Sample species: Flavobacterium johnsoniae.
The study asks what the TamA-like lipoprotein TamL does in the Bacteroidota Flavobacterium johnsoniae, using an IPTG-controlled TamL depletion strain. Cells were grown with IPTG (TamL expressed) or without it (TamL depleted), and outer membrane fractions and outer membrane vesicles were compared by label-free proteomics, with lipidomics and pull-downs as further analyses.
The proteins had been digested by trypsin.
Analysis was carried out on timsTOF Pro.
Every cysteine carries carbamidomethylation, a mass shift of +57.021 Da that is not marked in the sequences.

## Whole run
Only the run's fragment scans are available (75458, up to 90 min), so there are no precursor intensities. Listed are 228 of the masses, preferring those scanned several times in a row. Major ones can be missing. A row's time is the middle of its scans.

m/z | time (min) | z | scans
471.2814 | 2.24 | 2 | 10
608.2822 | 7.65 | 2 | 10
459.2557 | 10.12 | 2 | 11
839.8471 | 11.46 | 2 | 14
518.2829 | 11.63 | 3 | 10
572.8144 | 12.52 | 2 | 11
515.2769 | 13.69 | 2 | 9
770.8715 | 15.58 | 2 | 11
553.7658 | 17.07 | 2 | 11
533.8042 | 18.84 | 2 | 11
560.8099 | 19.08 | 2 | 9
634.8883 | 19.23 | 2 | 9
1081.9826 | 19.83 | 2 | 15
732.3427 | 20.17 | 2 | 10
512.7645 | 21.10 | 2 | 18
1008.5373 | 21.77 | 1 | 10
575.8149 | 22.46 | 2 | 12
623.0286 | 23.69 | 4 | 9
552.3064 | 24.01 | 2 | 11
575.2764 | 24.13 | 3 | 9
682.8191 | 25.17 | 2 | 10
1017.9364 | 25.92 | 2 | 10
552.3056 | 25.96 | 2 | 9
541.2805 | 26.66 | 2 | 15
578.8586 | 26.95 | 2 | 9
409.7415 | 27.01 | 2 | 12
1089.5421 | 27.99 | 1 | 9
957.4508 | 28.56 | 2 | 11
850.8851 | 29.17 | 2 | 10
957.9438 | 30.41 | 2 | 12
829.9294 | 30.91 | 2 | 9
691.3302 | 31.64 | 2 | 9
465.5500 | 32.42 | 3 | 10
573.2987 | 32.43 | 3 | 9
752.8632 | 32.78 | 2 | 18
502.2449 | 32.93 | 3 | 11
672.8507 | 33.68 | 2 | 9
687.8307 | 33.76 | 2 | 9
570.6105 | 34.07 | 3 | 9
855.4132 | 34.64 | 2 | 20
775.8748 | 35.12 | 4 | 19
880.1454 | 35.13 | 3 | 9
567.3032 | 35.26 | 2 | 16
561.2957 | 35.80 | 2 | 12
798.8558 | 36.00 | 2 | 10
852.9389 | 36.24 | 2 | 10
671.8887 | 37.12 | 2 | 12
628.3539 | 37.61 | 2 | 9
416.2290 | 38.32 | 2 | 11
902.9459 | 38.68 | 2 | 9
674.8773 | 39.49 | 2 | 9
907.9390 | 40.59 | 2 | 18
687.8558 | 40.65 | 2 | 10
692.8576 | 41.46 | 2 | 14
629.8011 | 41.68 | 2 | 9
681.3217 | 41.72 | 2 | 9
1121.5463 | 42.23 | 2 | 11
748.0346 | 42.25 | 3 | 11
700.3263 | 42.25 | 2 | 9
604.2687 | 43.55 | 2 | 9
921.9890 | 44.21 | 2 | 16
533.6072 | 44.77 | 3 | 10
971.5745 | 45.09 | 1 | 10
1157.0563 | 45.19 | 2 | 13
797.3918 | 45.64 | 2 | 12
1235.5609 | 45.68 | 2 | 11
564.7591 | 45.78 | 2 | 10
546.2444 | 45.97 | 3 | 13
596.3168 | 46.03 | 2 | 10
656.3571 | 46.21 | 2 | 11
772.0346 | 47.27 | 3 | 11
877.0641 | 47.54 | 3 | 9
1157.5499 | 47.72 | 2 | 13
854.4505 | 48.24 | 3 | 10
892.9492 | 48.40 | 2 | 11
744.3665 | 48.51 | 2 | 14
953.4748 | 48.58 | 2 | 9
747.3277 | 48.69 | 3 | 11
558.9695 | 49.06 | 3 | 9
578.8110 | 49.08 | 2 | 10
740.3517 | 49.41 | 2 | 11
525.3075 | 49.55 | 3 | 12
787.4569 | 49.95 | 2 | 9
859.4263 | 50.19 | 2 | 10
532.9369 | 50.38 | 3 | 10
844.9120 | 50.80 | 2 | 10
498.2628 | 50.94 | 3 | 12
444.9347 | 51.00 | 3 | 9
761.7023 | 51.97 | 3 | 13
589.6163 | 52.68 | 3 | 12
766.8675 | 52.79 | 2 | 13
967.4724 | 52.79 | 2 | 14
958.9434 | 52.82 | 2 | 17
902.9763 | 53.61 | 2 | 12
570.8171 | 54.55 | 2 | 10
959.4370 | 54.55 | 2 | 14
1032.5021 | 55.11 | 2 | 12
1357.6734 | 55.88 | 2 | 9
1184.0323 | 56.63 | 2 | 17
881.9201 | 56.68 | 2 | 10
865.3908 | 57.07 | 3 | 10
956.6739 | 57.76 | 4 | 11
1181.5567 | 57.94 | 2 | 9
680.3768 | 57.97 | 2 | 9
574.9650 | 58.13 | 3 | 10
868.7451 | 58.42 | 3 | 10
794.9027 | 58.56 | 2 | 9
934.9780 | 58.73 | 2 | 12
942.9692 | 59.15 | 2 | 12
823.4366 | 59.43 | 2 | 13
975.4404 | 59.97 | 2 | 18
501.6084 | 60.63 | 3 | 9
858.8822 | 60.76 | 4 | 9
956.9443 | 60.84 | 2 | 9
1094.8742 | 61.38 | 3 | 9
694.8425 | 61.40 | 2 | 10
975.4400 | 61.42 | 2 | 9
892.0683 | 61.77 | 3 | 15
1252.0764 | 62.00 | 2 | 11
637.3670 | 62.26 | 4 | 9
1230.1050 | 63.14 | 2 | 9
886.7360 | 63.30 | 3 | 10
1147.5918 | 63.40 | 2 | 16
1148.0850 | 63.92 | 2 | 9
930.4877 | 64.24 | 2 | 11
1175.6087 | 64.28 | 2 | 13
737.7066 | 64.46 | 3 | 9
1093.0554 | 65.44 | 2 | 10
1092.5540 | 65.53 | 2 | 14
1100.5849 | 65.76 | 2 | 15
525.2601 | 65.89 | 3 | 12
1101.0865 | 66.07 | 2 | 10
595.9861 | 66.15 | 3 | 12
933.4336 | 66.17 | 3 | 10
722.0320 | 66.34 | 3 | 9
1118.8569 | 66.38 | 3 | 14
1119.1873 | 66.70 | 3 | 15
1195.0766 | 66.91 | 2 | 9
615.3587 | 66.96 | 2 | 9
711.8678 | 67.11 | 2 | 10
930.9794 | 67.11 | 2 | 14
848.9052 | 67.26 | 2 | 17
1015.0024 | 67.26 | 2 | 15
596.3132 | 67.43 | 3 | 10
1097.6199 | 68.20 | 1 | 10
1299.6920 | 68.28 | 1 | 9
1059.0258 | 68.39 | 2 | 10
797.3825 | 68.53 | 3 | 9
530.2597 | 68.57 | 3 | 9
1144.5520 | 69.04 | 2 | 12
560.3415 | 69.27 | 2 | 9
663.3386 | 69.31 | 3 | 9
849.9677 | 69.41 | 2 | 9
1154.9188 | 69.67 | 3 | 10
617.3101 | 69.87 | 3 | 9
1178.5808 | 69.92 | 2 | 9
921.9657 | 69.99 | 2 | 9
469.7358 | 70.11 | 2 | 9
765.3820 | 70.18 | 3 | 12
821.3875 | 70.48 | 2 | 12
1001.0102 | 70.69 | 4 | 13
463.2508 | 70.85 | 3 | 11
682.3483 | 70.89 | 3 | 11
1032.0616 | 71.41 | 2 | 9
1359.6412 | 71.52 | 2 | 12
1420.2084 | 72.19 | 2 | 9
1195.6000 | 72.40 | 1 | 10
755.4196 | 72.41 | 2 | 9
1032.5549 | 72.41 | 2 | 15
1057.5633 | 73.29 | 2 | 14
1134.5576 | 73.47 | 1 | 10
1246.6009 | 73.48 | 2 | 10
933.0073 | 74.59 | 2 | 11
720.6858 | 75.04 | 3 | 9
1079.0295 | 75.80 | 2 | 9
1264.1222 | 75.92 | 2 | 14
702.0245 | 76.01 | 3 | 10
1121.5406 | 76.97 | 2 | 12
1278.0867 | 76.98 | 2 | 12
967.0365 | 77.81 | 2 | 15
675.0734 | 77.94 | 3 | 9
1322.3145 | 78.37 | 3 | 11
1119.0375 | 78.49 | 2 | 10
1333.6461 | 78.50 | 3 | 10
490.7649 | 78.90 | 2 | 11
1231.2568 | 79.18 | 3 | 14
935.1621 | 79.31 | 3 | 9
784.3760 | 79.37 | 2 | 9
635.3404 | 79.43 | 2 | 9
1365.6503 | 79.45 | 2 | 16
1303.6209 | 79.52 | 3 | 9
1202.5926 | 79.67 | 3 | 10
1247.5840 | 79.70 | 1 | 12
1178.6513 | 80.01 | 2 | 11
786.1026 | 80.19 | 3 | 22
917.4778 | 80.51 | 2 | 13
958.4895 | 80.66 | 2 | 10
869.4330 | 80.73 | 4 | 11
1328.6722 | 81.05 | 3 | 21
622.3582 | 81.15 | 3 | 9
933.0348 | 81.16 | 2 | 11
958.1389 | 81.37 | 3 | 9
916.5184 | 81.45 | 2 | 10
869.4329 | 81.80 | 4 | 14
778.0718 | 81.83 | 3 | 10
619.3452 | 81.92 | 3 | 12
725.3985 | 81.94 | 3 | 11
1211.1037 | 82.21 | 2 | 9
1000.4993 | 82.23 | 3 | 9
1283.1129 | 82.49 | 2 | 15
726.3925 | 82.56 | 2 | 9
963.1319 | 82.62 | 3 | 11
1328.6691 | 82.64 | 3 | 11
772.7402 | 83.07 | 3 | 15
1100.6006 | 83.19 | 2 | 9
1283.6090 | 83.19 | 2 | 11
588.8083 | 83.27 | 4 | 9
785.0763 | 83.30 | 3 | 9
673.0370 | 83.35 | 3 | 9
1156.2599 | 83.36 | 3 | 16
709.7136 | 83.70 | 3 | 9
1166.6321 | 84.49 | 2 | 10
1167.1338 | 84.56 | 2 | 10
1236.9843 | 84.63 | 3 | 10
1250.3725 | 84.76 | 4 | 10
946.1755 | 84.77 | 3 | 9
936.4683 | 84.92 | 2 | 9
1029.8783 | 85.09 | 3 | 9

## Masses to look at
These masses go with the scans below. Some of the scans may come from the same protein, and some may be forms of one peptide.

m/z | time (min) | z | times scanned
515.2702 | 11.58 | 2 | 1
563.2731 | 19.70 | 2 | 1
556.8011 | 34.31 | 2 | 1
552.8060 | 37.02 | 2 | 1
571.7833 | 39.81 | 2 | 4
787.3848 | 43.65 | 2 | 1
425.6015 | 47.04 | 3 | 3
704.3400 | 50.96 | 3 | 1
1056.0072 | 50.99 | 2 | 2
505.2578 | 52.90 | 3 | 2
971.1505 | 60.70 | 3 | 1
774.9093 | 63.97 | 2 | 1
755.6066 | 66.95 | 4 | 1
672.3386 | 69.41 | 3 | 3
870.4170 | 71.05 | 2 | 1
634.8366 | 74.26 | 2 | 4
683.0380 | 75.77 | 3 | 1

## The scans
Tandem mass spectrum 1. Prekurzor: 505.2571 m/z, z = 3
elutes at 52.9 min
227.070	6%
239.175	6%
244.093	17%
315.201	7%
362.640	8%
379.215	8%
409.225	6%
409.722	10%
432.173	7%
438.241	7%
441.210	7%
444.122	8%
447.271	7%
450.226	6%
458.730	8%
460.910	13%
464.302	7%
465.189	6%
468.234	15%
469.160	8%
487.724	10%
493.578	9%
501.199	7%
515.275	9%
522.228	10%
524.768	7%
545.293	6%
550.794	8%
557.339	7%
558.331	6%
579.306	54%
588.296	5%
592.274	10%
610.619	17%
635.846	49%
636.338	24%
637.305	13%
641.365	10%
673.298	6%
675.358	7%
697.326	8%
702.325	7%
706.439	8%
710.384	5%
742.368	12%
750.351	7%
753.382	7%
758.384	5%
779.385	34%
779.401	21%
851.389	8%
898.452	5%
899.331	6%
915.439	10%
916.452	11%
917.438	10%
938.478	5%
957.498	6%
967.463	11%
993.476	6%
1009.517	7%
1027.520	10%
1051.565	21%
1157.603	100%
Call: DQLGALHSFETAPK
Conf.: very high
Source protein: Periplasmic binding protein (Fjoh_2323, A5FHG5)
Explained peaks:
227.070	6% = b2-NH3
239.175	6% = unknown
244.093	17% = b2
315.201	7% = y3
362.640	8% = unknown
379.215	8% = unknown
409.225	6% = unknown
409.722	10% = unknown
432.173	7% = unknown
438.241	7% = unknown
441.210	7% = unknown
444.122	8% = unknown
447.271	7% = unknown
450.226	6% = unknown
458.730	8% = y8(2+)
460.910	13% = unknown
464.302	7% = unknown
465.189	6% = unknown
468.234	15% = unknown
469.160	8% = unknown
487.724	10% = unknown
493.578	9% = unknown
501.199	7% = unknown
515.275	9% = y9(2+)
522.228	10% = unknown
524.768	7% = unknown
545.293	6% = y5
550.794	8% = y10(2+)
557.339	7% = unknown
558.331	6% = unknown
579.306	54% = y11(2+)
588.296	5% = unknown
592.274	10% = unknown
610.619	17% = unknown
635.846	49% = y12(2+)
636.338	24% = unknown
637.305	13% = unknown
641.365	10% = unknown
673.298	6% = unknown
675.358	7% = unknown
697.326	8% = unknown
702.325	7% = unknown
706.439	8% = unknown
710.384	5% = unknown
742.368	12% = unknown
750.351	7% = unknown
753.382	7% = unknown
758.384	5% = unknown
779.385	34% = unknown
779.401	21% = y7
851.389	8% = unknown
898.452	5% = y8-H2O
899.331	6% = unknown
915.439	10% = unknown
916.452	11% = y8
917.438	10% = unknown
938.478	5% = unknown
957.498	6% = unknown
967.463	11% = unknown
993.476	6% = unknown
1009.517	7% = unknown
1027.520	10% = unknown
1051.565	21% = unknown
1157.603	100% = y11

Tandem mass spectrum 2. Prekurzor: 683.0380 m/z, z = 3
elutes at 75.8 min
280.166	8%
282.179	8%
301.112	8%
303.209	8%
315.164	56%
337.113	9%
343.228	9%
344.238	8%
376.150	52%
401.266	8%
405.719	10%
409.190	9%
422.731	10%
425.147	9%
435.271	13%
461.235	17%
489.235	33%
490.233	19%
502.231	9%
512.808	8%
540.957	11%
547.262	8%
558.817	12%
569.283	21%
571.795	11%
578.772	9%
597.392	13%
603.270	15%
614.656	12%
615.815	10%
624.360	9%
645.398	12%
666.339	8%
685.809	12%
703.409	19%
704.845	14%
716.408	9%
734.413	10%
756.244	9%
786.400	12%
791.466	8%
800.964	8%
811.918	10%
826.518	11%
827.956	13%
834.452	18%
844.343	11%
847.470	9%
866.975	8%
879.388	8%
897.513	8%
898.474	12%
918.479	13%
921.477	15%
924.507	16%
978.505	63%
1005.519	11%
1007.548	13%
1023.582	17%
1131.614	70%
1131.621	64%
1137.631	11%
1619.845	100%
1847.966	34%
Call: TVNLPDYIPLSMSAIEKR
Conf.: high
Source protein: Response regulator receiver protein (Fjoh_2083, A5FI58)
Explained peaks:
280.166	8% = unknown
282.179	8% = unknown
301.112	8% = unknown
303.209	8% = y2
315.164	56% = b3
337.113	9% = unknown
343.228	9% = unknown
344.238	8% = unknown
376.150	52% = int. PDY
401.266	8% = unknown
405.719	10% = unknown
409.190	9% = unknown
422.731	10% = unknown
425.147	9% = unknown
435.271	13% = unknown
461.235	17% = unknown
489.235	33% = int. LPDY
490.233	19% = unknown
502.231	9% = unknown
512.808	8% = unknown
540.957	11% = unknown
547.262	8% = unknown
558.817	12% = unknown
569.283	21% = unknown
571.795	11% = unknown
578.772	9% = unknown
597.392	13% = unknown
603.270	15% = unknown
614.656	12% = unknown
615.815	10% = unknown
624.360	9% = unknown
645.398	12% = unknown
666.339	8% = unknown
685.809	12% = unknown
703.409	19% = y6
704.845	14% = unknown
716.408	9% = unknown
734.413	10% = unknown
756.244	9% = unknown
786.400	12% = unknown
791.466	8% = unknown
800.964	8% = unknown
811.918	10% = unknown
826.518	11% = unknown
827.956	13% = unknown
834.452	18% = y7
844.343	11% = unknown
847.470	9% = unknown
866.975	8% = y15(2+)
879.388	8% = unknown
897.513	8% = unknown
898.474	12% = b8-H2O
918.479	13% = unknown
921.477	15% = y8
924.507	16% = unknown
978.505	63% = unknown
1005.519	11% = unknown
1007.548	13% = unknown
1023.582	17% = unknown
1131.614	70% = unknown
1131.621	64% = y10
1137.631	11% = unknown
1619.845	100% = y14
1847.966	34% = unknown

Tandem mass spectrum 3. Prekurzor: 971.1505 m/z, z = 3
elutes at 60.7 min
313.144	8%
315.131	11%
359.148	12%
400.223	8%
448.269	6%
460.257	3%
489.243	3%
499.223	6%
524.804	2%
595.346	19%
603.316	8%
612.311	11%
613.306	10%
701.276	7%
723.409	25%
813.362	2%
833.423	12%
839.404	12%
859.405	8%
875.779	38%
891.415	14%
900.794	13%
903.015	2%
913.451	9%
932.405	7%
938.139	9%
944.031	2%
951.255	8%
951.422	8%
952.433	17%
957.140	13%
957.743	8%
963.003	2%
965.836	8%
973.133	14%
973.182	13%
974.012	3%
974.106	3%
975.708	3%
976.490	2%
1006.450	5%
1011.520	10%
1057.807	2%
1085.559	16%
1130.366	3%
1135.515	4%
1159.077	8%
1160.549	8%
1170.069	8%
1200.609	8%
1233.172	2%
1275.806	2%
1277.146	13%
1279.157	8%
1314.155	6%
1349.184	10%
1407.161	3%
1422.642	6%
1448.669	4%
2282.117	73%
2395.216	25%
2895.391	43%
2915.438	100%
Call: TDAAGTINFDEHGHPSNVKPLDFSITK
Conf.: high
Source protein: ATP synthase subunit a (atpB, A5FL30)
Explained peaks:
313.144	8% = unknown
315.131	11% = int. DAAG
359.148	12% = unknown
400.223	8% = unknown
448.269	6% = y4
460.257	3% = unknown
489.243	3% = unknown
499.223	6% = b6-H2O
524.804	2% = y9(2+)
595.346	19% = y5
603.316	8% = unknown
612.311	11% = b7-H2O
613.306	10% = unknown
701.276	7% = unknown
723.409	25% = y13(2+)
813.362	2% = unknown
833.423	12% = unknown
839.404	12% = unknown
859.405	8% = unknown
875.779	38% = unknown
891.415	14% = b9
900.794	13% = unknown
903.015	2% = unknown
913.451	9% = unknown
932.405	7% = b18(2+)
938.139	9% = unknown
944.031	2% = unknown
951.255	8% = unknown
951.422	8% = unknown
952.433	17% = unknown
957.140	13% = unknown
957.743	8% = unknown
963.003	2% = unknown
965.836	8% = unknown
973.133	14% = unknown
973.182	13% = unknown
974.012	3% = unknown
974.106	3% = unknown
975.708	3% = unknown
976.490	2% = unknown
1006.450	5% = b10
1011.520	10% = unknown
1057.807	2% = unknown
1085.559	16% = unknown
1130.366	3% = unknown
1135.515	4% = unknown
1159.077	8% = unknown
1160.549	8% = unknown
1170.069	8% = unknown
1200.609	8% = unknown
1233.172	2% = unknown
1275.806	2% = unknown
1277.146	13% = y23(2+)
1279.157	8% = unknown
1314.155	6% = unknown
1349.184	10% = unknown
1407.161	3% = unknown
1422.642	6% = unknown
1448.669	4% = unknown
2282.117	73% = y20
2395.216	25% = y21
2895.391	43% = unknown
2915.438	100% = unknown

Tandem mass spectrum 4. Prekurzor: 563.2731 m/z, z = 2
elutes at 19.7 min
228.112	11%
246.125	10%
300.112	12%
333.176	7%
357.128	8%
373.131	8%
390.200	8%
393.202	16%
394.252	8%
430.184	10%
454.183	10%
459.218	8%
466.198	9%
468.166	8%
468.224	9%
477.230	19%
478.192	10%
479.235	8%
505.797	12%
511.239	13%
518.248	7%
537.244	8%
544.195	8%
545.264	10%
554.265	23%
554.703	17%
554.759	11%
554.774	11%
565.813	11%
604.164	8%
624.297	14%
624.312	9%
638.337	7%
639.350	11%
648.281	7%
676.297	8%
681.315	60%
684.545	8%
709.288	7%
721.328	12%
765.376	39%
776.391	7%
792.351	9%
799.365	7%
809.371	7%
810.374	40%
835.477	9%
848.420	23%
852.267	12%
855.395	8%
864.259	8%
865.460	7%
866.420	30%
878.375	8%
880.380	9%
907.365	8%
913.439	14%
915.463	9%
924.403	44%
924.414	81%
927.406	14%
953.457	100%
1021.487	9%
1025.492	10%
Call: TASTENEFVK
Conf.: high
Source protein: Two-component system, NtrC family, response regulator HydG (SAMN05444388_111137, A0A1M5THR4)
Explained peaks:
228.112	11% = unknown
246.125	10% = unknown
300.112	12% = unknown
333.176	7% = unknown
357.128	8% = unknown
373.131	8% = unknown
390.200	8% = unknown
393.202	16% = unknown
394.252	8% = unknown
430.184	10% = unknown
454.183	10% = unknown
459.218	8% = unknown
466.198	9% = unknown
468.166	8% = unknown
468.224	9% = y8-H2O(2+)
477.230	19% = y8(2+)
478.192	10% = unknown
479.235	8% = unknown
505.797	12% = unknown
511.239	13% = unknown
518.248	7% = unknown
537.244	8% = unknown
544.195	8% = unknown
545.264	10% = unknown
554.265	23% = parent-H2O(2+)
554.703	17% = unknown
554.759	11% = parent-NH3(2+)
554.774	11% = unknown
565.813	11% = unknown
604.164	8% = unknown
624.297	14% = unknown
624.312	9% = unknown
638.337	7% = unknown
639.350	11% = unknown
648.281	7% = unknown
676.297	8% = unknown
681.315	60% = unknown
684.545	8% = unknown
709.288	7% = unknown
721.328	12% = unknown
765.376	39% = y6
776.391	7% = unknown
792.351	9% = unknown
799.365	7% = unknown
809.371	7% = unknown
810.374	40% = unknown
835.477	9% = unknown
848.420	23% = y7-H2O
852.267	12% = unknown
855.395	8% = unknown
864.259	8% = unknown
865.460	7% = unknown
866.420	30% = y7
878.375	8% = unknown
880.380	9% = unknown
907.365	8% = unknown
913.439	14% = unknown
915.463	9% = unknown
924.403	44% = unknown
924.414	81% = unknown
927.406	14% = unknown
953.457	100% = y8
1021.487	9% = unknown
1025.492	10% = unknown
Probable second peptide in the scan: SLNEGFSGGEK [z=2] - y3 333.176, y4 390.200, y6 624.297, y7 681.315, b8 792.351, y9 924.403

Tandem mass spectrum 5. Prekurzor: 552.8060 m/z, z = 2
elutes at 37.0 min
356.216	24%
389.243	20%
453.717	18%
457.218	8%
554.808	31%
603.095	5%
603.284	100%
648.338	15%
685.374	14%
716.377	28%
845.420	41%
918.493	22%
Call: GRYPEIELK
Conf.: high
Source protein: Periplasmic binding protein (Fjoh_2323, A5FHG5)
Explained peaks:
356.216	24% = int. IEL
389.243	20% = y3
453.717	18% = unknown
457.218	8% = b4-NH3
554.808	31% = unknown
603.095	5% = unknown
603.284	100% = b5
648.338	15% = unknown
685.374	14% = unknown
716.377	28% = b6
845.420	41% = b7
918.493	22% = unknown

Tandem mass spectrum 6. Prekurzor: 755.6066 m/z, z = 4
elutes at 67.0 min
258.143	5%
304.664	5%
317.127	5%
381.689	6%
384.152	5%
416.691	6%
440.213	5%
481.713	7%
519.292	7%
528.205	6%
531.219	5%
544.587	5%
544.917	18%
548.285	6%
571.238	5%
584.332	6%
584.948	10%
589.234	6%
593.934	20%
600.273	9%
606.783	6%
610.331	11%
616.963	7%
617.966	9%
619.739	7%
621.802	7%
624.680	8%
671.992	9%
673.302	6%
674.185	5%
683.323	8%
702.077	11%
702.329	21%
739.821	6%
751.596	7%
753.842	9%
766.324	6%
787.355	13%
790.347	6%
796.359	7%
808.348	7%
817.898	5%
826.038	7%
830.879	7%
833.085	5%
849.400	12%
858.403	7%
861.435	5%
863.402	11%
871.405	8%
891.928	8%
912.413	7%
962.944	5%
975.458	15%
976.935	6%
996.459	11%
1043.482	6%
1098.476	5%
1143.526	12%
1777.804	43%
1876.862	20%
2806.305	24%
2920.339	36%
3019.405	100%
Call: VDAFIDHHLQDSHDFVFFSDEKENK
Conf.: high
Source protein: ATP synthase subunit a (atpB, A5FL30)
Explained peaks:
258.143	5% = a3
304.664	5% = unknown
317.127	5% = unknown
381.689	6% = y6(2+)
384.152	5% = unknown
416.691	6% = y7-NH3(2+)
440.213	5% = unknown
481.713	7% = unknown
519.292	7% = unknown
528.205	6% = unknown
531.219	5% = unknown
544.587	5% = unknown
544.917	18% = unknown
548.285	6% = unknown
571.238	5% = unknown
584.332	6% = unknown
584.948	10% = unknown
589.234	6% = unknown
593.934	20% = unknown
600.273	9% = unknown
606.783	6% = unknown
610.331	11% = unknown
616.963	7% = unknown
617.966	9% = unknown
619.739	7% = unknown
621.802	7% = y10(2+)
624.680	8% = unknown
671.992	9% = unknown
673.302	6% = unknown
674.185	5% = unknown
683.323	8% = unknown
702.077	11% = y23(4+)
702.329	21% = y23(4+)+i
739.821	6% = unknown
751.596	7% = unknown
753.842	9% = unknown
766.324	6% = unknown
787.355	13% = unknown
790.347	6% = unknown
796.359	7% = unknown
808.348	7% = unknown
817.898	5% = unknown
826.038	7% = unknown
830.879	7% = unknown
833.085	5% = unknown
849.400	12% = y7
858.403	7% = unknown
861.435	5% = unknown
863.402	11% = unknown
871.405	8% = unknown
891.928	8% = unknown
912.413	7% = unknown
962.944	5% = unknown
975.458	15% = unknown
976.935	6% = unknown
996.459	11% = y8
1043.482	6% = unknown
1098.476	5% = unknown
1143.526	12% = y9
1777.804	43% = b15
1876.862	20% = b16
2806.305	24% = unknown
2920.339	36% = y24
3019.405	100% = parent

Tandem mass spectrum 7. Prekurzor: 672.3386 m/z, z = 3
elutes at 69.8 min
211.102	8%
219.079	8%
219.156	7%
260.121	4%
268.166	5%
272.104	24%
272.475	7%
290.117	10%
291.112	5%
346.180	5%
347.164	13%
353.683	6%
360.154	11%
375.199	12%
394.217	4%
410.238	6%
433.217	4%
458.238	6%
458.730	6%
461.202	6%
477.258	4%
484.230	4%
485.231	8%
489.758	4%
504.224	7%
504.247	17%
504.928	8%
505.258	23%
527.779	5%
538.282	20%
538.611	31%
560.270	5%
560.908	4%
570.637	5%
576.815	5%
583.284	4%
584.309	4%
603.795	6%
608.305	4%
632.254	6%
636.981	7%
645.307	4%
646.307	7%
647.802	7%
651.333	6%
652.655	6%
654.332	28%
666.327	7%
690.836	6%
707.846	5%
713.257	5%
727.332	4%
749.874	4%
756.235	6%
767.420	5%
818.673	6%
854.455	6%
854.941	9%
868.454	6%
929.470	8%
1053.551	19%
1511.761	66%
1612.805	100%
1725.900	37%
Call: none found

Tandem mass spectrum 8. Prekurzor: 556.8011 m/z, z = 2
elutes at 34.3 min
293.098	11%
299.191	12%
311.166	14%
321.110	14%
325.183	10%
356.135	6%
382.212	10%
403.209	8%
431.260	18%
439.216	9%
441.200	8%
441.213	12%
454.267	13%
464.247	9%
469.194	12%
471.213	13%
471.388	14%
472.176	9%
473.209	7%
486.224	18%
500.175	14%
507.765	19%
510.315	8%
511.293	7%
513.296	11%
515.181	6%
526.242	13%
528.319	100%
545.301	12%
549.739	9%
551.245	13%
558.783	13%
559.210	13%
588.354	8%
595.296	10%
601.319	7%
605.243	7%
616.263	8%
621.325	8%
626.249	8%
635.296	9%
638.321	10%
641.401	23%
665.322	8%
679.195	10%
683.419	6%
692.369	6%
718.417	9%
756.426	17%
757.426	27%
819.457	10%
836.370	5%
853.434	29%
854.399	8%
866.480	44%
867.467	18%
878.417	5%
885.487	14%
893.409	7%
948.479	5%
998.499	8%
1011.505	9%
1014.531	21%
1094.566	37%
Call: VEQDIPNIGK
Conf.: high
Source protein: Outer membrane protein-like protein (Fjoh_3070, A5FFD1)
Explained peaks:
293.098	11% = unknown
299.191	12% = unknown
311.166	14% = unknown
321.110	14% = unknown
325.183	10% = unknown
356.135	6% = unknown
382.212	10% = int. PNIG
403.209	8% = unknown
431.260	18% = y4
439.216	9% = unknown
441.200	8% = unknown
441.213	12% = unknown
454.267	13% = unknown
464.247	9% = unknown
469.194	12% = unknown
471.213	13% = unknown
471.388	14% = unknown
472.176	9% = unknown
473.209	7% = unknown
486.224	18% = unknown
500.175	14% = unknown
507.765	19% = unknown
510.315	8% = unknown
511.293	7% = y5-NH3
513.296	11% = unknown
515.181	6% = unknown
526.242	13% = unknown
528.319	100% = y5
545.301	12% = unknown
549.739	9% = unknown
551.245	13% = unknown
558.783	13% = unknown
559.210	13% = unknown
588.354	8% = unknown
595.296	10% = unknown
601.319	7% = unknown
605.243	7% = unknown
616.263	8% = unknown
621.325	8% = unknown
626.249	8% = unknown
635.296	9% = unknown
638.321	10% = unknown
641.401	23% = y6
665.322	8% = b6-NH3
679.195	10% = unknown
683.419	6% = unknown
692.369	6% = unknown
718.417	9% = unknown
756.426	17% = y7
757.426	27% = unknown
819.457	10% = unknown
836.370	5% = unknown
853.434	29% = unknown
854.399	8% = unknown
866.480	44% = y8-H2O
867.467	18% = y8-NH3
878.417	5% = unknown
885.487	14% = unknown
893.409	7% = unknown
948.479	5% = b9-H2O
998.499	8% = unknown
1011.505	9% = unknown
1014.531	21% = unknown
1094.566	37% = unknown

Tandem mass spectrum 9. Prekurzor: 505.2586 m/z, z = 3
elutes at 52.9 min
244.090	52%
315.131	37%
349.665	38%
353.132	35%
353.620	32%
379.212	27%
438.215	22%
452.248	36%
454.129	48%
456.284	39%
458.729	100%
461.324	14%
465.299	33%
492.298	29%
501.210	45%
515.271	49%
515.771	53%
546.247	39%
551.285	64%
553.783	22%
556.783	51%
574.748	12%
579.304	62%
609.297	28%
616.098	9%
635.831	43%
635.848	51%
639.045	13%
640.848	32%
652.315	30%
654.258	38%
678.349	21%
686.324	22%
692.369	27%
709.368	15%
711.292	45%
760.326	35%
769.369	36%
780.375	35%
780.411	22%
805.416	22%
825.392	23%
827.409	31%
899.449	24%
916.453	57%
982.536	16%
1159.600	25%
Same precursor as scan 1 and at about the same time. The peaks in common include scan 1's b2, y8, y8(2+), y9(2+), y11(2+) and y12(2+).
Call: DQLGALHSFETAPK
Conf.: high
Source protein: Periplasmic binding protein (Fjoh_2323, A5FHG5)
Explained peaks:
244.090	52% = b2
315.131	37% = unknown
349.665	38% = unknown
353.132	35% = unknown
353.620	32% = unknown
379.212	27% = int. GALH
438.215	22% = unknown
452.248	36% = unknown
454.129	48% = unknown
456.284	39% = unknown
458.729	100% = y8(2+)
461.324	14% = unknown
465.299	33% = unknown
492.298	29% = unknown
501.210	45% = int. HSFE
515.271	49% = y9(2+)
515.771	53% = y9(2+)+i
546.247	39% = unknown
551.285	64% = unknown
553.783	22% = unknown
556.783	51% = unknown
574.748	12% = unknown
579.304	62% = y11(2+)
609.297	28% = unknown
616.098	9% = unknown
635.831	43% = unknown
635.848	51% = y12(2+)
639.045	13% = unknown
640.848	32% = unknown
652.315	30% = unknown
654.258	38% = unknown
678.349	21% = unknown
686.324	22% = unknown
692.369	27% = y6
709.368	15% = unknown
711.292	45% = unknown
760.326	35% = unknown
769.369	36% = unknown
780.375	35% = unknown
780.411	22% = unknown
805.416	22% = unknown
825.392	23% = unknown
827.409	31% = unknown
899.449	24% = unknown
916.453	57% = y8
982.536	16% = unknown
1159.600	25% = unknown

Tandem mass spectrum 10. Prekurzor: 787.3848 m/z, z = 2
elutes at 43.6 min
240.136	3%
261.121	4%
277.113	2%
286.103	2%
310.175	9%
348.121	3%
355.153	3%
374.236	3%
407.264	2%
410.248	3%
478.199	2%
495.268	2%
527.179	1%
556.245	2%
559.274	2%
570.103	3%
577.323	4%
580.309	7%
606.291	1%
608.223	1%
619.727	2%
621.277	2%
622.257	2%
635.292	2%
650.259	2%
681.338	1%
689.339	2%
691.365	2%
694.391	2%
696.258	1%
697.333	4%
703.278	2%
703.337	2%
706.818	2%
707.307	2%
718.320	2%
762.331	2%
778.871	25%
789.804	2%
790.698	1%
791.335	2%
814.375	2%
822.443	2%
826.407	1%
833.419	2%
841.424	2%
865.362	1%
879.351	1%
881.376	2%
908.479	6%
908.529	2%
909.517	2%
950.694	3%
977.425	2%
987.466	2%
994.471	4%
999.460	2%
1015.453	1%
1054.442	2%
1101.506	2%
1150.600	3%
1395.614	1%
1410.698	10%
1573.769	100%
Call: YPYNQSQLGNVYK
Conf.: very high
Source protein: Outer membrane protein-like protein (Fjoh_3070, A5FFD1)
Explained peaks:
240.136	3% = unknown
261.121	4% = b2
277.113	2% = unknown
286.103	2% = unknown
310.175	9% = y2
348.121	3% = unknown
355.153	3% = unknown
374.236	3% = unknown
407.264	2% = unknown
410.248	3% = unknown
478.199	2% = unknown
495.268	2% = unknown
527.179	1% = unknown
556.245	2% = unknown
559.274	2% = unknown
570.103	3% = unknown
577.323	4% = unknown
580.309	7% = y5
606.291	1% = unknown
608.223	1% = unknown
619.727	2% = unknown
621.277	2% = unknown
622.257	2% = unknown
635.292	2% = unknown
650.259	2% = unknown
681.338	1% = unknown
689.339	2% = unknown
691.365	2% = unknown
694.391	2% = unknown
696.258	1% = unknown
697.333	4% = y12-NH3(2+)
703.278	2% = unknown
703.337	2% = unknown
706.818	2% = unknown
707.307	2% = unknown
718.320	2% = unknown
762.331	2% = unknown
778.871	25% = parent-NH3(2+)
789.804	2% = unknown
790.698	1% = unknown
791.335	2% = unknown
814.375	2% = unknown
822.443	2% = unknown
826.407	1% = unknown
833.419	2% = unknown
841.424	2% = unknown
865.362	1% = unknown
879.351	1% = unknown
881.376	2% = b7
908.479	6% = y8
908.529	2% = unknown
909.517	2% = unknown
950.694	3% = unknown
977.425	2% = b8-NH3
987.466	2% = unknown
994.471	4% = b8
999.460	2% = unknown
1015.453	1% = unknown
1054.442	2% = unknown
1101.506	2% = unknown
1150.600	3% = y10
1395.614	1% = unknown
1410.698	10% = y12
1573.769	100% = parent

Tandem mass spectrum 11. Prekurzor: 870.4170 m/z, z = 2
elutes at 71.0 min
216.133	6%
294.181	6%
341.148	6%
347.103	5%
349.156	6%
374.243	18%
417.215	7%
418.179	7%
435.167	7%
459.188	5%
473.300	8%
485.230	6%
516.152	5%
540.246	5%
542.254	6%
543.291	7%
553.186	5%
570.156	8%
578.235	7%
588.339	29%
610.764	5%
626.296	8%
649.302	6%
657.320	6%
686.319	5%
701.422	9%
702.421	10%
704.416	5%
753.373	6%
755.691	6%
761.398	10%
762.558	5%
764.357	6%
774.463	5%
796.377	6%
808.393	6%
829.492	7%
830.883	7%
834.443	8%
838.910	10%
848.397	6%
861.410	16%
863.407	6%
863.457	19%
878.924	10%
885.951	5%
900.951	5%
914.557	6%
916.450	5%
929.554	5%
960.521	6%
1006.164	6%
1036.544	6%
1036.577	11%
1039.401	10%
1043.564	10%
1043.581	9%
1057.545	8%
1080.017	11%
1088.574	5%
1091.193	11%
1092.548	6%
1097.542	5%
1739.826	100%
Call: M[Oxidation]SEADFDQVIDVNLK
Conf.: high
Source protein: 3-oxoacyl-[acyl-carrier-protein] reductase (SAMN05444388_11097, A0A1M5SSH6)
Explained peaks:
216.133	6% = unknown
294.181	6% = unknown
341.148	6% = unknown
347.103	5% = unknown
349.156	6% = unknown
374.243	18% = y3
417.215	7% = unknown
418.179	7% = unknown
435.167	7% = unknown
459.188	5% = unknown
473.300	8% = y4
485.230	6% = unknown
516.152	5% = unknown
540.246	5% = unknown
542.254	6% = unknown
543.291	7% = unknown
553.186	5% = unknown
570.156	8% = unknown
578.235	7% = unknown
588.339	29% = y5
610.764	5% = unknown
626.296	8% = unknown
649.302	6% = unknown
657.320	6% = unknown
686.319	5% = unknown
701.422	9% = y6
702.421	10% = unknown
704.416	5% = unknown
753.373	6% = y13(2+)
755.691	6% = unknown
761.398	10% = unknown
762.558	5% = unknown
764.357	6% = unknown
774.463	5% = unknown
796.377	6% = unknown
808.393	6% = unknown
829.492	7% = unknown
830.883	7% = unknown
834.443	8% = unknown
838.910	10% = unknown
848.397	6% = unknown
861.410	16% = parent-H2O(2+)
863.407	6% = unknown
863.457	19% = unknown
878.924	10% = unknown
885.951	5% = unknown
900.951	5% = unknown
914.557	6% = unknown
916.450	5% = unknown
929.554	5% = unknown
960.521	6% = unknown
1006.164	6% = unknown
1036.544	6% = unknown
1036.577	11% = unknown
1039.401	10% = b9
1043.564	10% = unknown
1043.581	9% = y9
1057.545	8% = unknown
1080.017	11% = unknown
1088.574	5% = unknown
1091.193	11% = unknown
1092.548	6% = unknown
1097.542	5% = unknown
1739.826	100% = parent

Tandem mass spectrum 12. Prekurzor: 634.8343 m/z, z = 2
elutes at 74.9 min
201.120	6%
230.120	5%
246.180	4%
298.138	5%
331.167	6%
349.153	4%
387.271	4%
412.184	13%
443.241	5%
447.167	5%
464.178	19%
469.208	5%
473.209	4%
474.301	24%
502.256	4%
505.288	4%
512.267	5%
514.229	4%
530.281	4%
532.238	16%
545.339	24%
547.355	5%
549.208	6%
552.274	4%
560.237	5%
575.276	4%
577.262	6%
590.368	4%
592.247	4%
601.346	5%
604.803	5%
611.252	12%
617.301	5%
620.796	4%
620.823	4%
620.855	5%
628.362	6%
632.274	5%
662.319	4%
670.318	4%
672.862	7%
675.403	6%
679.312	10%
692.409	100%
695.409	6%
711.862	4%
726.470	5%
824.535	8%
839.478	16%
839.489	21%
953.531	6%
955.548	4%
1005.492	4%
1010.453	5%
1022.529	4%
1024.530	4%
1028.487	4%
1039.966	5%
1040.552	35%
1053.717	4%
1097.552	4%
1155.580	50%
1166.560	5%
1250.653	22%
Call: IDSNFFASVIR
Conf.: very high
Source protein: LacI family transcriptional regulator (BKM63_20815, A0A1J7BMB7)
Explained peaks:
201.120	6% = unknown
230.120	5% = unknown
246.180	4% = unknown
298.138	5% = b3-H2O
331.167	6% = unknown
349.153	4% = int. SNF
387.271	4% = y3
412.184	13% = b4-H2O
443.241	5% = unknown
447.167	5% = unknown
464.178	19% = int. DSNF
469.208	5% = unknown
473.209	4% = unknown
474.301	24% = y4
502.256	4% = unknown
505.288	4% = unknown
512.267	5% = y9-NH3(2+)
514.229	4% = unknown
530.281	4% = unknown
532.238	16% = unknown
545.339	24% = y5
547.355	5% = unknown
549.208	6% = unknown
552.274	4% = unknown
560.237	5% = b5-NH3
575.276	4% = unknown
577.262	6% = b5
590.368	4% = unknown
592.247	4% = unknown
601.346	5% = unknown
604.803	5% = unknown
611.252	12% = unknown
617.301	5% = unknown
620.796	4% = unknown
620.823	4% = unknown
620.855	5% = unknown
628.362	6% = unknown
632.274	5% = unknown
662.319	4% = unknown
670.318	4% = unknown
672.862	7% = unknown
675.403	6% = unknown
679.312	10% = unknown
692.409	100% = y6
695.409	6% = unknown
711.862	4% = unknown
726.470	5% = unknown
824.535	8% = unknown
839.478	16% = y7
839.489	21% = unknown
953.531	6% = unknown
955.548	4% = unknown
1005.492	4% = unknown
1010.453	5% = unknown
1022.529	4% = unknown
1024.530	4% = unknown
1028.487	4% = unknown
1039.966	5% = unknown
1040.552	35% = y9
1053.717	4% = unknown
1097.552	4% = unknown
1155.580	50% = y10
1166.560	5% = unknown
1250.653	22% = unknown

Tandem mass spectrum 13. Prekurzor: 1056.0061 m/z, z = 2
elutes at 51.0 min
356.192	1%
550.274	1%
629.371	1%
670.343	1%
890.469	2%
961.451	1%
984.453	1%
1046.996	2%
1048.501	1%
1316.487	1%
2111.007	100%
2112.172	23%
Call: HGANVAFTYSSSAASAEALEK
Conf.: low
Source protein: 3-oxoacyl-[acyl-carrier-protein] reductase (SAMN05444388_11097, A0A1M5SSH6), if the peptide is right
Explained peaks:
356.192	1% = unknown
550.274	1% = b6
629.371	1% = unknown
670.343	1% = unknown
890.469	2% = unknown
961.451	1% = b9
984.453	1% = unknown
1046.996	2% = parent-H2O(2+)
1048.501	1% = b10
1316.487	1% = unknown
2111.007	100% = parent
2112.172	23% = unknown

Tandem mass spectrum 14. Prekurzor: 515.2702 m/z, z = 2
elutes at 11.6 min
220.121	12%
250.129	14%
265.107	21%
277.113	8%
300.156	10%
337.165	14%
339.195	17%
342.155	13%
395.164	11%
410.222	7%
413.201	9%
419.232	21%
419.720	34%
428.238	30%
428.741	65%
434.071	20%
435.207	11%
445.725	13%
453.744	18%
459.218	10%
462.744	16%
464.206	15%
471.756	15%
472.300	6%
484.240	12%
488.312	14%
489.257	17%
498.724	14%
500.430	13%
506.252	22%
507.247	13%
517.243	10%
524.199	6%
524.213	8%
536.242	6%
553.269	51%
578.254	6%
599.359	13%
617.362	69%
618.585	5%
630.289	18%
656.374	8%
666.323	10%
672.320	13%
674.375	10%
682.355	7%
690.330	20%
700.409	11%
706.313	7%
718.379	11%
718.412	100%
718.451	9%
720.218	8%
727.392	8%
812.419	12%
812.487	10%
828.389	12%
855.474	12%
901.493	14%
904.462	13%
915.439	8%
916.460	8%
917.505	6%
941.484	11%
Call: SSHTEVTLR
Conf.: very high
Source protein: UDP-N-acetylmuramyl pentapeptide phosphotransferase/UDP-N-acetylglucosamine-1-phosphate transferase (Fjoh_0336, A5FN51)
Explained peaks:
220.121	12% = unknown
250.129	14% = unknown
265.107	21% = unknown
277.113	8% = unknown
300.156	10% = unknown
337.165	14% = unknown
339.195	17% = unknown
342.155	13% = unknown
395.164	11% = b4-H2O
410.222	7% = unknown
413.201	9% = unknown
419.232	21% = y7-H2O(2+)
419.720	34% = y7-NH3(2+)
428.238	30% = y7(2+)
428.741	65% = unknown
434.071	20% = unknown
435.207	11% = unknown
445.725	13% = unknown
453.744	18% = unknown
459.218	10% = unknown
462.744	16% = y8-H2O(2+)
464.206	15% = unknown
471.756	15% = y8(2+)
472.300	6% = unknown
484.240	12% = unknown
488.312	14% = y4
489.257	17% = unknown
498.724	14% = unknown
500.430	13% = unknown
506.252	22% = unknown
507.247	13% = unknown
517.243	10% = unknown
524.199	6% = unknown
524.213	8% = b5-H2O
536.242	6% = unknown
553.269	51% = unknown
578.254	6% = unknown
599.359	13% = y5-H2O
617.362	69% = y5
618.585	5% = unknown
630.289	18% = unknown
656.374	8% = unknown
666.323	10% = unknown
672.320	13% = unknown
674.375	10% = unknown
682.355	7% = unknown
690.330	20% = unknown
700.409	11% = y6-H2O
706.313	7% = unknown
718.379	11% = unknown
718.412	100% = y6
718.451	9% = unknown
720.218	8% = unknown
727.392	8% = unknown
812.419	12% = unknown
812.487	10% = unknown
828.389	12% = unknown
855.474	12% = y7
901.493	14% = unknown
904.462	13% = unknown
915.439	8% = unknown
916.460	8% = unknown
917.505	6% = unknown
941.484	11% = unknown

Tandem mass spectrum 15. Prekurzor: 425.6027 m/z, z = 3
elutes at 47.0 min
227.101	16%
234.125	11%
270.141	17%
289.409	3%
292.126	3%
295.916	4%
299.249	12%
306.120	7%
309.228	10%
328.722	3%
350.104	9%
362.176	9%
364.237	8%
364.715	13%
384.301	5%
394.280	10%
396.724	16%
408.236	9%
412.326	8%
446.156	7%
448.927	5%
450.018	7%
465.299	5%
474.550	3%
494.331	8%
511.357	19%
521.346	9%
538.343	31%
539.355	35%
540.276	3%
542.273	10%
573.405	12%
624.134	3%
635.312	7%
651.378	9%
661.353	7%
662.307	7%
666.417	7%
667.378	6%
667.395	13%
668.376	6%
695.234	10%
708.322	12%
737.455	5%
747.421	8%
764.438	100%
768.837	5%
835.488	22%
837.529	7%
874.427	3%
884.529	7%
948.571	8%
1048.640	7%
Call: KVVLAPELHIR
Conf.: very high
Source protein: LacI family transcriptional regulator (BKM63_20815, A0A1J7BMB7)
Explained peaks:
227.101	16% = int. PE
234.125	11% = unknown
270.141	17% = unknown
289.409	3% = unknown
292.126	3% = unknown
295.916	4% = unknown
299.249	12% = a3
306.120	7% = unknown
309.228	10% = b3-H2O
328.722	3% = unknown
350.104	9% = unknown
362.176	9% = unknown
364.237	8% = unknown
364.715	13% = unknown
384.301	5% = unknown
394.280	10% = unknown
396.724	16% = unknown
408.236	9% = y3-NH3
412.326	8% = unknown
446.156	7% = unknown
448.927	5% = unknown
450.018	7% = unknown
465.299	5% = unknown
474.550	3% = unknown
494.331	8% = b5-NH3
511.357	19% = b5
521.346	9% = unknown
538.343	31% = y4
539.355	35% = unknown
540.276	3% = unknown
542.273	10% = unknown
573.405	12% = unknown
624.134	3% = unknown
635.312	7% = unknown
651.378	9% = unknown
661.353	7% = unknown
662.307	7% = unknown
666.417	7% = unknown
667.378	6% = unknown
667.395	13% = y5
668.376	6% = unknown
695.234	10% = unknown
708.322	12% = unknown
737.455	5% = b7
747.421	8% = y6-NH3
764.438	100% = y6
768.837	5% = unknown
835.488	22% = y7
837.529	7% = unknown
874.427	3% = unknown
884.529	7% = unknown
948.571	8% = y8
1048.640	7% = unknown

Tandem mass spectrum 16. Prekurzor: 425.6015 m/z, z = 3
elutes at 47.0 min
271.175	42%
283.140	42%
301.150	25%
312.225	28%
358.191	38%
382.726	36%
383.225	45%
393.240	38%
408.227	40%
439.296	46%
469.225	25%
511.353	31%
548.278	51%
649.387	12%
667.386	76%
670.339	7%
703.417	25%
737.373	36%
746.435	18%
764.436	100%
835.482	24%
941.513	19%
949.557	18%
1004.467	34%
The same precursor as scan 15 and at about the same time. Shared peaks include that scan's b5, y5, y6 and y7.
Call: KVVLAPELHIR
Conf.: high
Source protein: LacI family transcriptional regulator (BKM63_20815, A0A1J7BMB7)
Explained peaks:
271.175	42% = y2-NH3
283.140	42% = unknown
301.150	25% = unknown
312.225	28% = int. VVL
358.191	38% = unknown
382.726	36% = y6(2+)
383.225	45% = unknown
393.240	38% = unknown
408.227	40% = unknown
439.296	46% = unknown
469.225	25% = unknown
511.353	31% = b5
548.278	51% = unknown
649.387	12% = y5-H2O
667.386	76% = y5
670.339	7% = unknown
703.417	25% = unknown
737.373	36% = unknown
746.435	18% = y6-H2O
764.436	100% = y6
835.482	24% = y7
941.513	19% = unknown
949.557	18% = unknown
1004.467	34% = unknown

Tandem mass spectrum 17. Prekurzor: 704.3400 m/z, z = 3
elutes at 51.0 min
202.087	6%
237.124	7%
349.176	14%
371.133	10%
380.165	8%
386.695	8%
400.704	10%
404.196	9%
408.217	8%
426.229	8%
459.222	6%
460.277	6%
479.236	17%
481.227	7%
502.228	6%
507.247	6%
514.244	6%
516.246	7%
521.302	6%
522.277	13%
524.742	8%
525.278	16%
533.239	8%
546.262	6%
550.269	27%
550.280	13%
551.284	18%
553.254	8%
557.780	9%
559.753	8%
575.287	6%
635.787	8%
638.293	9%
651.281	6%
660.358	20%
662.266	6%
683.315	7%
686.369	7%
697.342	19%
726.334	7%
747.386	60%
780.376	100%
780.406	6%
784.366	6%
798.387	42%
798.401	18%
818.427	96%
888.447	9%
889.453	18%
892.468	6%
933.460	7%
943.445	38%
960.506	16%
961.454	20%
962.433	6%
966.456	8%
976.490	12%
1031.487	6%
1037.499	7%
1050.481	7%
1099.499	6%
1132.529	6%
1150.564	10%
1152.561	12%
Call: HGANVAFTYSSSAASAEALEK
Conf.: very high
Source protein: 3-oxoacyl-[acyl-carrier-protein] reductase (SAMN05444388_11097, A0A1M5SSH6)
Explained peaks:
202.087	6% = unknown
237.124	7% = unknown
349.176	14% = b7(2+)
371.133	10% = unknown
380.165	8% = b4
386.695	8% = unknown
400.704	10% = y8-H2O(2+)
404.196	9% = unknown
408.217	8% = unknown
426.229	8% = unknown
459.222	6% = unknown
460.277	6% = y4
479.236	17% = b5
481.227	7% = b9(2+)
502.228	6% = unknown
507.247	6% = unknown
514.244	6% = unknown
516.246	7% = unknown
521.302	6% = unknown
522.277	13% = a6
524.742	8% = b10(2+)
525.278	16% = unknown
533.239	8% = b6-NH3
546.262	6% = unknown
550.269	27% = b6
550.280	13% = unknown
551.284	18% = unknown
553.254	8% = unknown
557.780	9% = unknown
559.753	8% = b11-NH3(2+)
575.287	6% = unknown
635.787	8% = unknown
638.293	9% = b13-H2O(2+)
651.281	6% = unknown
660.358	20% = y6
662.266	6% = unknown
683.315	7% = unknown
686.369	7% = unknown
697.342	19% = b7
726.334	7% = b15(2+)
747.386	60% = y7
780.376	100% = b8-H2O
780.406	6% = unknown
784.366	6% = unknown
798.387	42% = b8
798.401	18% = unknown
818.427	96% = y8
888.447	9% = unknown
889.453	18% = y9
892.468	6% = unknown
933.460	7% = a9
943.445	38% = b9-H2O
960.506	16% = unknown
961.454	20% = b9
962.433	6% = unknown
966.456	8% = unknown
976.490	12% = y10
1031.487	6% = unknown
1037.499	7% = unknown
1050.481	7% = unknown
1099.499	6% = unknown
1132.529	6% = y12-H2O
1150.564	10% = y12
1152.561	12% = unknown

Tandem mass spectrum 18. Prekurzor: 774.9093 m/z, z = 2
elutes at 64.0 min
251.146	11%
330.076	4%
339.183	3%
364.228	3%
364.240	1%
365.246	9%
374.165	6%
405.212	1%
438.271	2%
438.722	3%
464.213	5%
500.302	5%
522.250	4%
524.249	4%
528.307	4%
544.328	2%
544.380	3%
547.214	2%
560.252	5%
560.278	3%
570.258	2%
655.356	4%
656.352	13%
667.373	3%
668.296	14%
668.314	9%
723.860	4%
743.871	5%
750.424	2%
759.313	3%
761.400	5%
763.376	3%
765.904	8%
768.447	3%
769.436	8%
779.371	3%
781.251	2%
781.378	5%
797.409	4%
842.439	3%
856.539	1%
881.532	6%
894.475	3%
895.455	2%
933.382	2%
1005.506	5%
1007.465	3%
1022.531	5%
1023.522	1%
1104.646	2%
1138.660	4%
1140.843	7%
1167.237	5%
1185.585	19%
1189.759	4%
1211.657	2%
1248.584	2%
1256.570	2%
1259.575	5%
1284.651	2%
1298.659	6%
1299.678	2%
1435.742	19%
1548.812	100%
Call: LHLYQILSNEYR
Conf.: very high
Source protein: UDP-N-acetylmuramyl pentapeptide phosphotransferase/UDP-N-acetylglucosamine-1-phosphate transferase (Fjoh_0336, A5FN51)
Explained peaks:
251.146	11% = b2
330.076	4% = unknown
339.183	3% = unknown
364.228	3% = unknown
364.240	1% = b3
365.246	9% = unknown
374.165	6% = unknown
405.212	1% = int. LYQ
438.271	2% = unknown
438.722	3% = unknown
464.213	5% = unknown
500.302	5% = unknown
522.250	4% = unknown
524.249	4% = unknown
528.307	4% = unknown
544.328	2% = unknown
544.380	3% = unknown
547.214	2% = unknown
560.252	5% = unknown
560.278	3% = unknown
570.258	2% = unknown
655.356	4% = b5
656.352	13% = unknown
667.373	3% = unknown
668.296	14% = y5
668.314	9% = unknown
723.860	4% = unknown
743.871	5% = unknown
750.424	2% = b6-H2O
759.313	3% = unknown
761.400	5% = unknown
763.376	3% = y6-H2O
765.904	8% = parent-H2O(2+)
768.447	3% = b6
769.436	8% = unknown
779.371	3% = unknown
781.251	2% = unknown
781.378	5% = y6
797.409	4% = unknown
842.439	3% = unknown
856.539	1% = unknown
881.532	6% = b7
894.475	3% = y7
895.455	2% = unknown
933.382	2% = unknown
1005.506	5% = y8-NH3
1007.465	3% = unknown
1022.531	5% = y8
1023.522	1% = unknown
1104.646	2% = unknown
1138.660	4% = unknown
1140.843	7% = unknown
1167.237	5% = unknown
1185.585	19% = y9
1189.759	4% = unknown
1211.657	2% = b10
1248.584	2% = unknown
1256.570	2% = unknown
1259.575	5% = unknown
1284.651	2% = unknown
1298.659	6% = y10
1299.678	2% = unknown
1435.742	19% = y11
1548.812	100% = unknown

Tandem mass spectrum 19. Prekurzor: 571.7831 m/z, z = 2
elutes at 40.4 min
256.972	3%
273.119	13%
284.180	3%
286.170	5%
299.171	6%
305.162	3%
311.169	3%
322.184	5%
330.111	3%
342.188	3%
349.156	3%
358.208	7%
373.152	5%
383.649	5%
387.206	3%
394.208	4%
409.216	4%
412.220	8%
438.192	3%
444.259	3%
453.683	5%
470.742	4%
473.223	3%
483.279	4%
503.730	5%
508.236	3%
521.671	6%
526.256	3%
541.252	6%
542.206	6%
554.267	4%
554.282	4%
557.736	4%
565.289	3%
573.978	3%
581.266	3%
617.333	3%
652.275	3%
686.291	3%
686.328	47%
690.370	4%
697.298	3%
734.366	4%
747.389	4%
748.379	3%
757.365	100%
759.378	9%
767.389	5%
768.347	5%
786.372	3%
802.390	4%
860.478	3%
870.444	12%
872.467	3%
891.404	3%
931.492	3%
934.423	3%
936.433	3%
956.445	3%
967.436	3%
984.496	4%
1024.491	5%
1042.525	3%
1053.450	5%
Call: TGNLANYSFR
Conf.: very high
Source protein: Thymidine kinase (tdk, A5FME9)
Explained peaks:
256.972	3% = unknown
273.119	13% = b3
284.180	3% = unknown
286.170	5% = unknown
299.171	6% = int. NLA
305.162	3% = y2-NH3
311.169	3% = unknown
322.184	5% = y2
330.111	3% = unknown
342.188	3% = unknown
349.156	3% = unknown
358.208	7% = unknown
373.152	5% = unknown
383.649	5% = unknown
387.206	3% = unknown
394.208	4% = unknown
409.216	4% = y3
412.220	8% = unknown
438.192	3% = unknown
444.259	3% = unknown
453.683	5% = unknown
470.742	4% = unknown
473.223	3% = unknown
483.279	4% = unknown
503.730	5% = unknown
508.236	3% = unknown
521.671	6% = unknown
526.256	3% = unknown
541.252	6% = unknown
542.206	6% = unknown
554.267	4% = b6-NH3
554.282	4% = unknown
557.736	4% = unknown
565.289	3% = unknown
573.978	3% = unknown
581.266	3% = unknown
617.333	3% = unknown
652.275	3% = unknown
686.291	3% = unknown
686.328	47% = y5
690.370	4% = unknown
697.298	3% = unknown
734.366	4% = unknown
747.389	4% = unknown
748.379	3% = unknown
757.365	100% = y6
759.378	9% = unknown
767.389	5% = unknown
768.347	5% = unknown
786.372	3% = unknown
802.390	4% = unknown
860.478	3% = unknown
870.444	12% = y7
872.467	3% = unknown
891.404	3% = unknown
931.492	3% = unknown
934.423	3% = unknown
936.433	3% = unknown
956.445	3% = unknown
967.436	3% = unknown
984.496	4% = y8
1024.491	5% = y9-NH3
1042.525	3% = unknown
1053.450	5% = unknown

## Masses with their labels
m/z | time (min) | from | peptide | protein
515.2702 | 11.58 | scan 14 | SSHTEVTLR | UDP-N-acetylmuramyl pentapeptide phosphotransferase/UDP-N-acetylglucosamine-1-phosphate transferase (A5FN51)
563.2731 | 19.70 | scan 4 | TASTENEFVK | Two-component system, NtrC family, response regulator HydG (A0A1M5THR4)
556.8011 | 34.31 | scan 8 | VEQDIPNIGK | Outer membrane protein-like protein (A5FFD1)
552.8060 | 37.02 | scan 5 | GRYPEIELK | Periplasmic binding protein (A5FHG5)
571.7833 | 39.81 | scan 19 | TGNLANYSFR | tdk
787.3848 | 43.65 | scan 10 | YPYNQSQLGNVYK | Outer membrane protein-like protein (A5FFD1)
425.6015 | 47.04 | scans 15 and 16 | KVVLAPELHIR | LacI family transcriptional regulator (A0A1J7BMB7)
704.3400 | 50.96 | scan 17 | HGANVAFTYSSSAASAEALEK | 3-oxoacyl-[acyl-carrier-protein] reductase (A0A1M5SSH6)
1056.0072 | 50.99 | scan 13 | HGANVAFTYSSSAASAEALEK (uncertain) | 3-oxoacyl-[acyl-carrier-protein] reductase (A0A1M5SSH6), if the peptide is right
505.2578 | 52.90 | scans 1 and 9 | DQLGALHSFETAPK | Periplasmic binding protein (A5FHG5)
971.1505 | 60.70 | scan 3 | TDAAGTINFDEHGHPSNVKPLDFSITK | atpB
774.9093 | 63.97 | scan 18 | LHLYQILSNEYR | UDP-N-acetylmuramyl pentapeptide phosphotransferase/UDP-N-acetylglucosamine-1-phosphate transferase (A5FN51)
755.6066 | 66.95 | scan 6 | VDAFIDHHLQDSHDFVFFSDEKENK | atpB
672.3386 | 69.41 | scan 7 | unassigned | -
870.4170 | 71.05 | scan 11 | M[Oxidation]SEADFDQVIDVNLK | 3-oxoacyl-[acyl-carrier-protein] reductase (A0A1M5SSH6)
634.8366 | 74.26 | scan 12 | IDSNFFASVIR | LacI family transcriptional regulator (A0A1J7BMB7)
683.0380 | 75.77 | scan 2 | TVNLPDYIPLSMSAIEKR | Response regulator receiver protein (A5FI58)

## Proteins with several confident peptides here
- Scans 1, 5 and 9: 2 peptides of Periplasmic binding protein (Fjoh_2323, A5FHG5). These scans cover residues 6-19 and 190-198 of its 266 residues.
- Scans 3 and 6: 2 peptides of ATP synthase subunit a (atpB, A5FL30). These scans cover residues 64-88 and 135-161 of its 391 residues.
- Scans 8 and 10: 2 peptides of Outer membrane protein-like protein (Fjoh_3070, A5FFD1). These scans cover residues 94-103 and 168-180 of its 415 residues.
- Scans 11 and 17: 2 peptides of 3-oxoacyl-[acyl-carrier-protein] reductase (SAMN05444388_11097, A0A1M5SSH6). These scans cover residues 29-49 and 103-117 of its 248 residues. Scan 13 may belong here too.
- Scans 12, 15 and 16: 2 peptides of LacI family transcriptional regulator (BKM63_20815, A0A1J7BMB7). These scans cover residues 72-82 and 324-334 of its 342 residues.
- Scans 14 and 18: 2 peptides of UDP-N-acetylmuramyl pentapeptide phosphotransferase/UDP-N-acetylglucosamine-1-phosphate transferase (Fjoh_0336, A5FN51). These scans cover residues 34-42 and 249-260 of its 323 residues.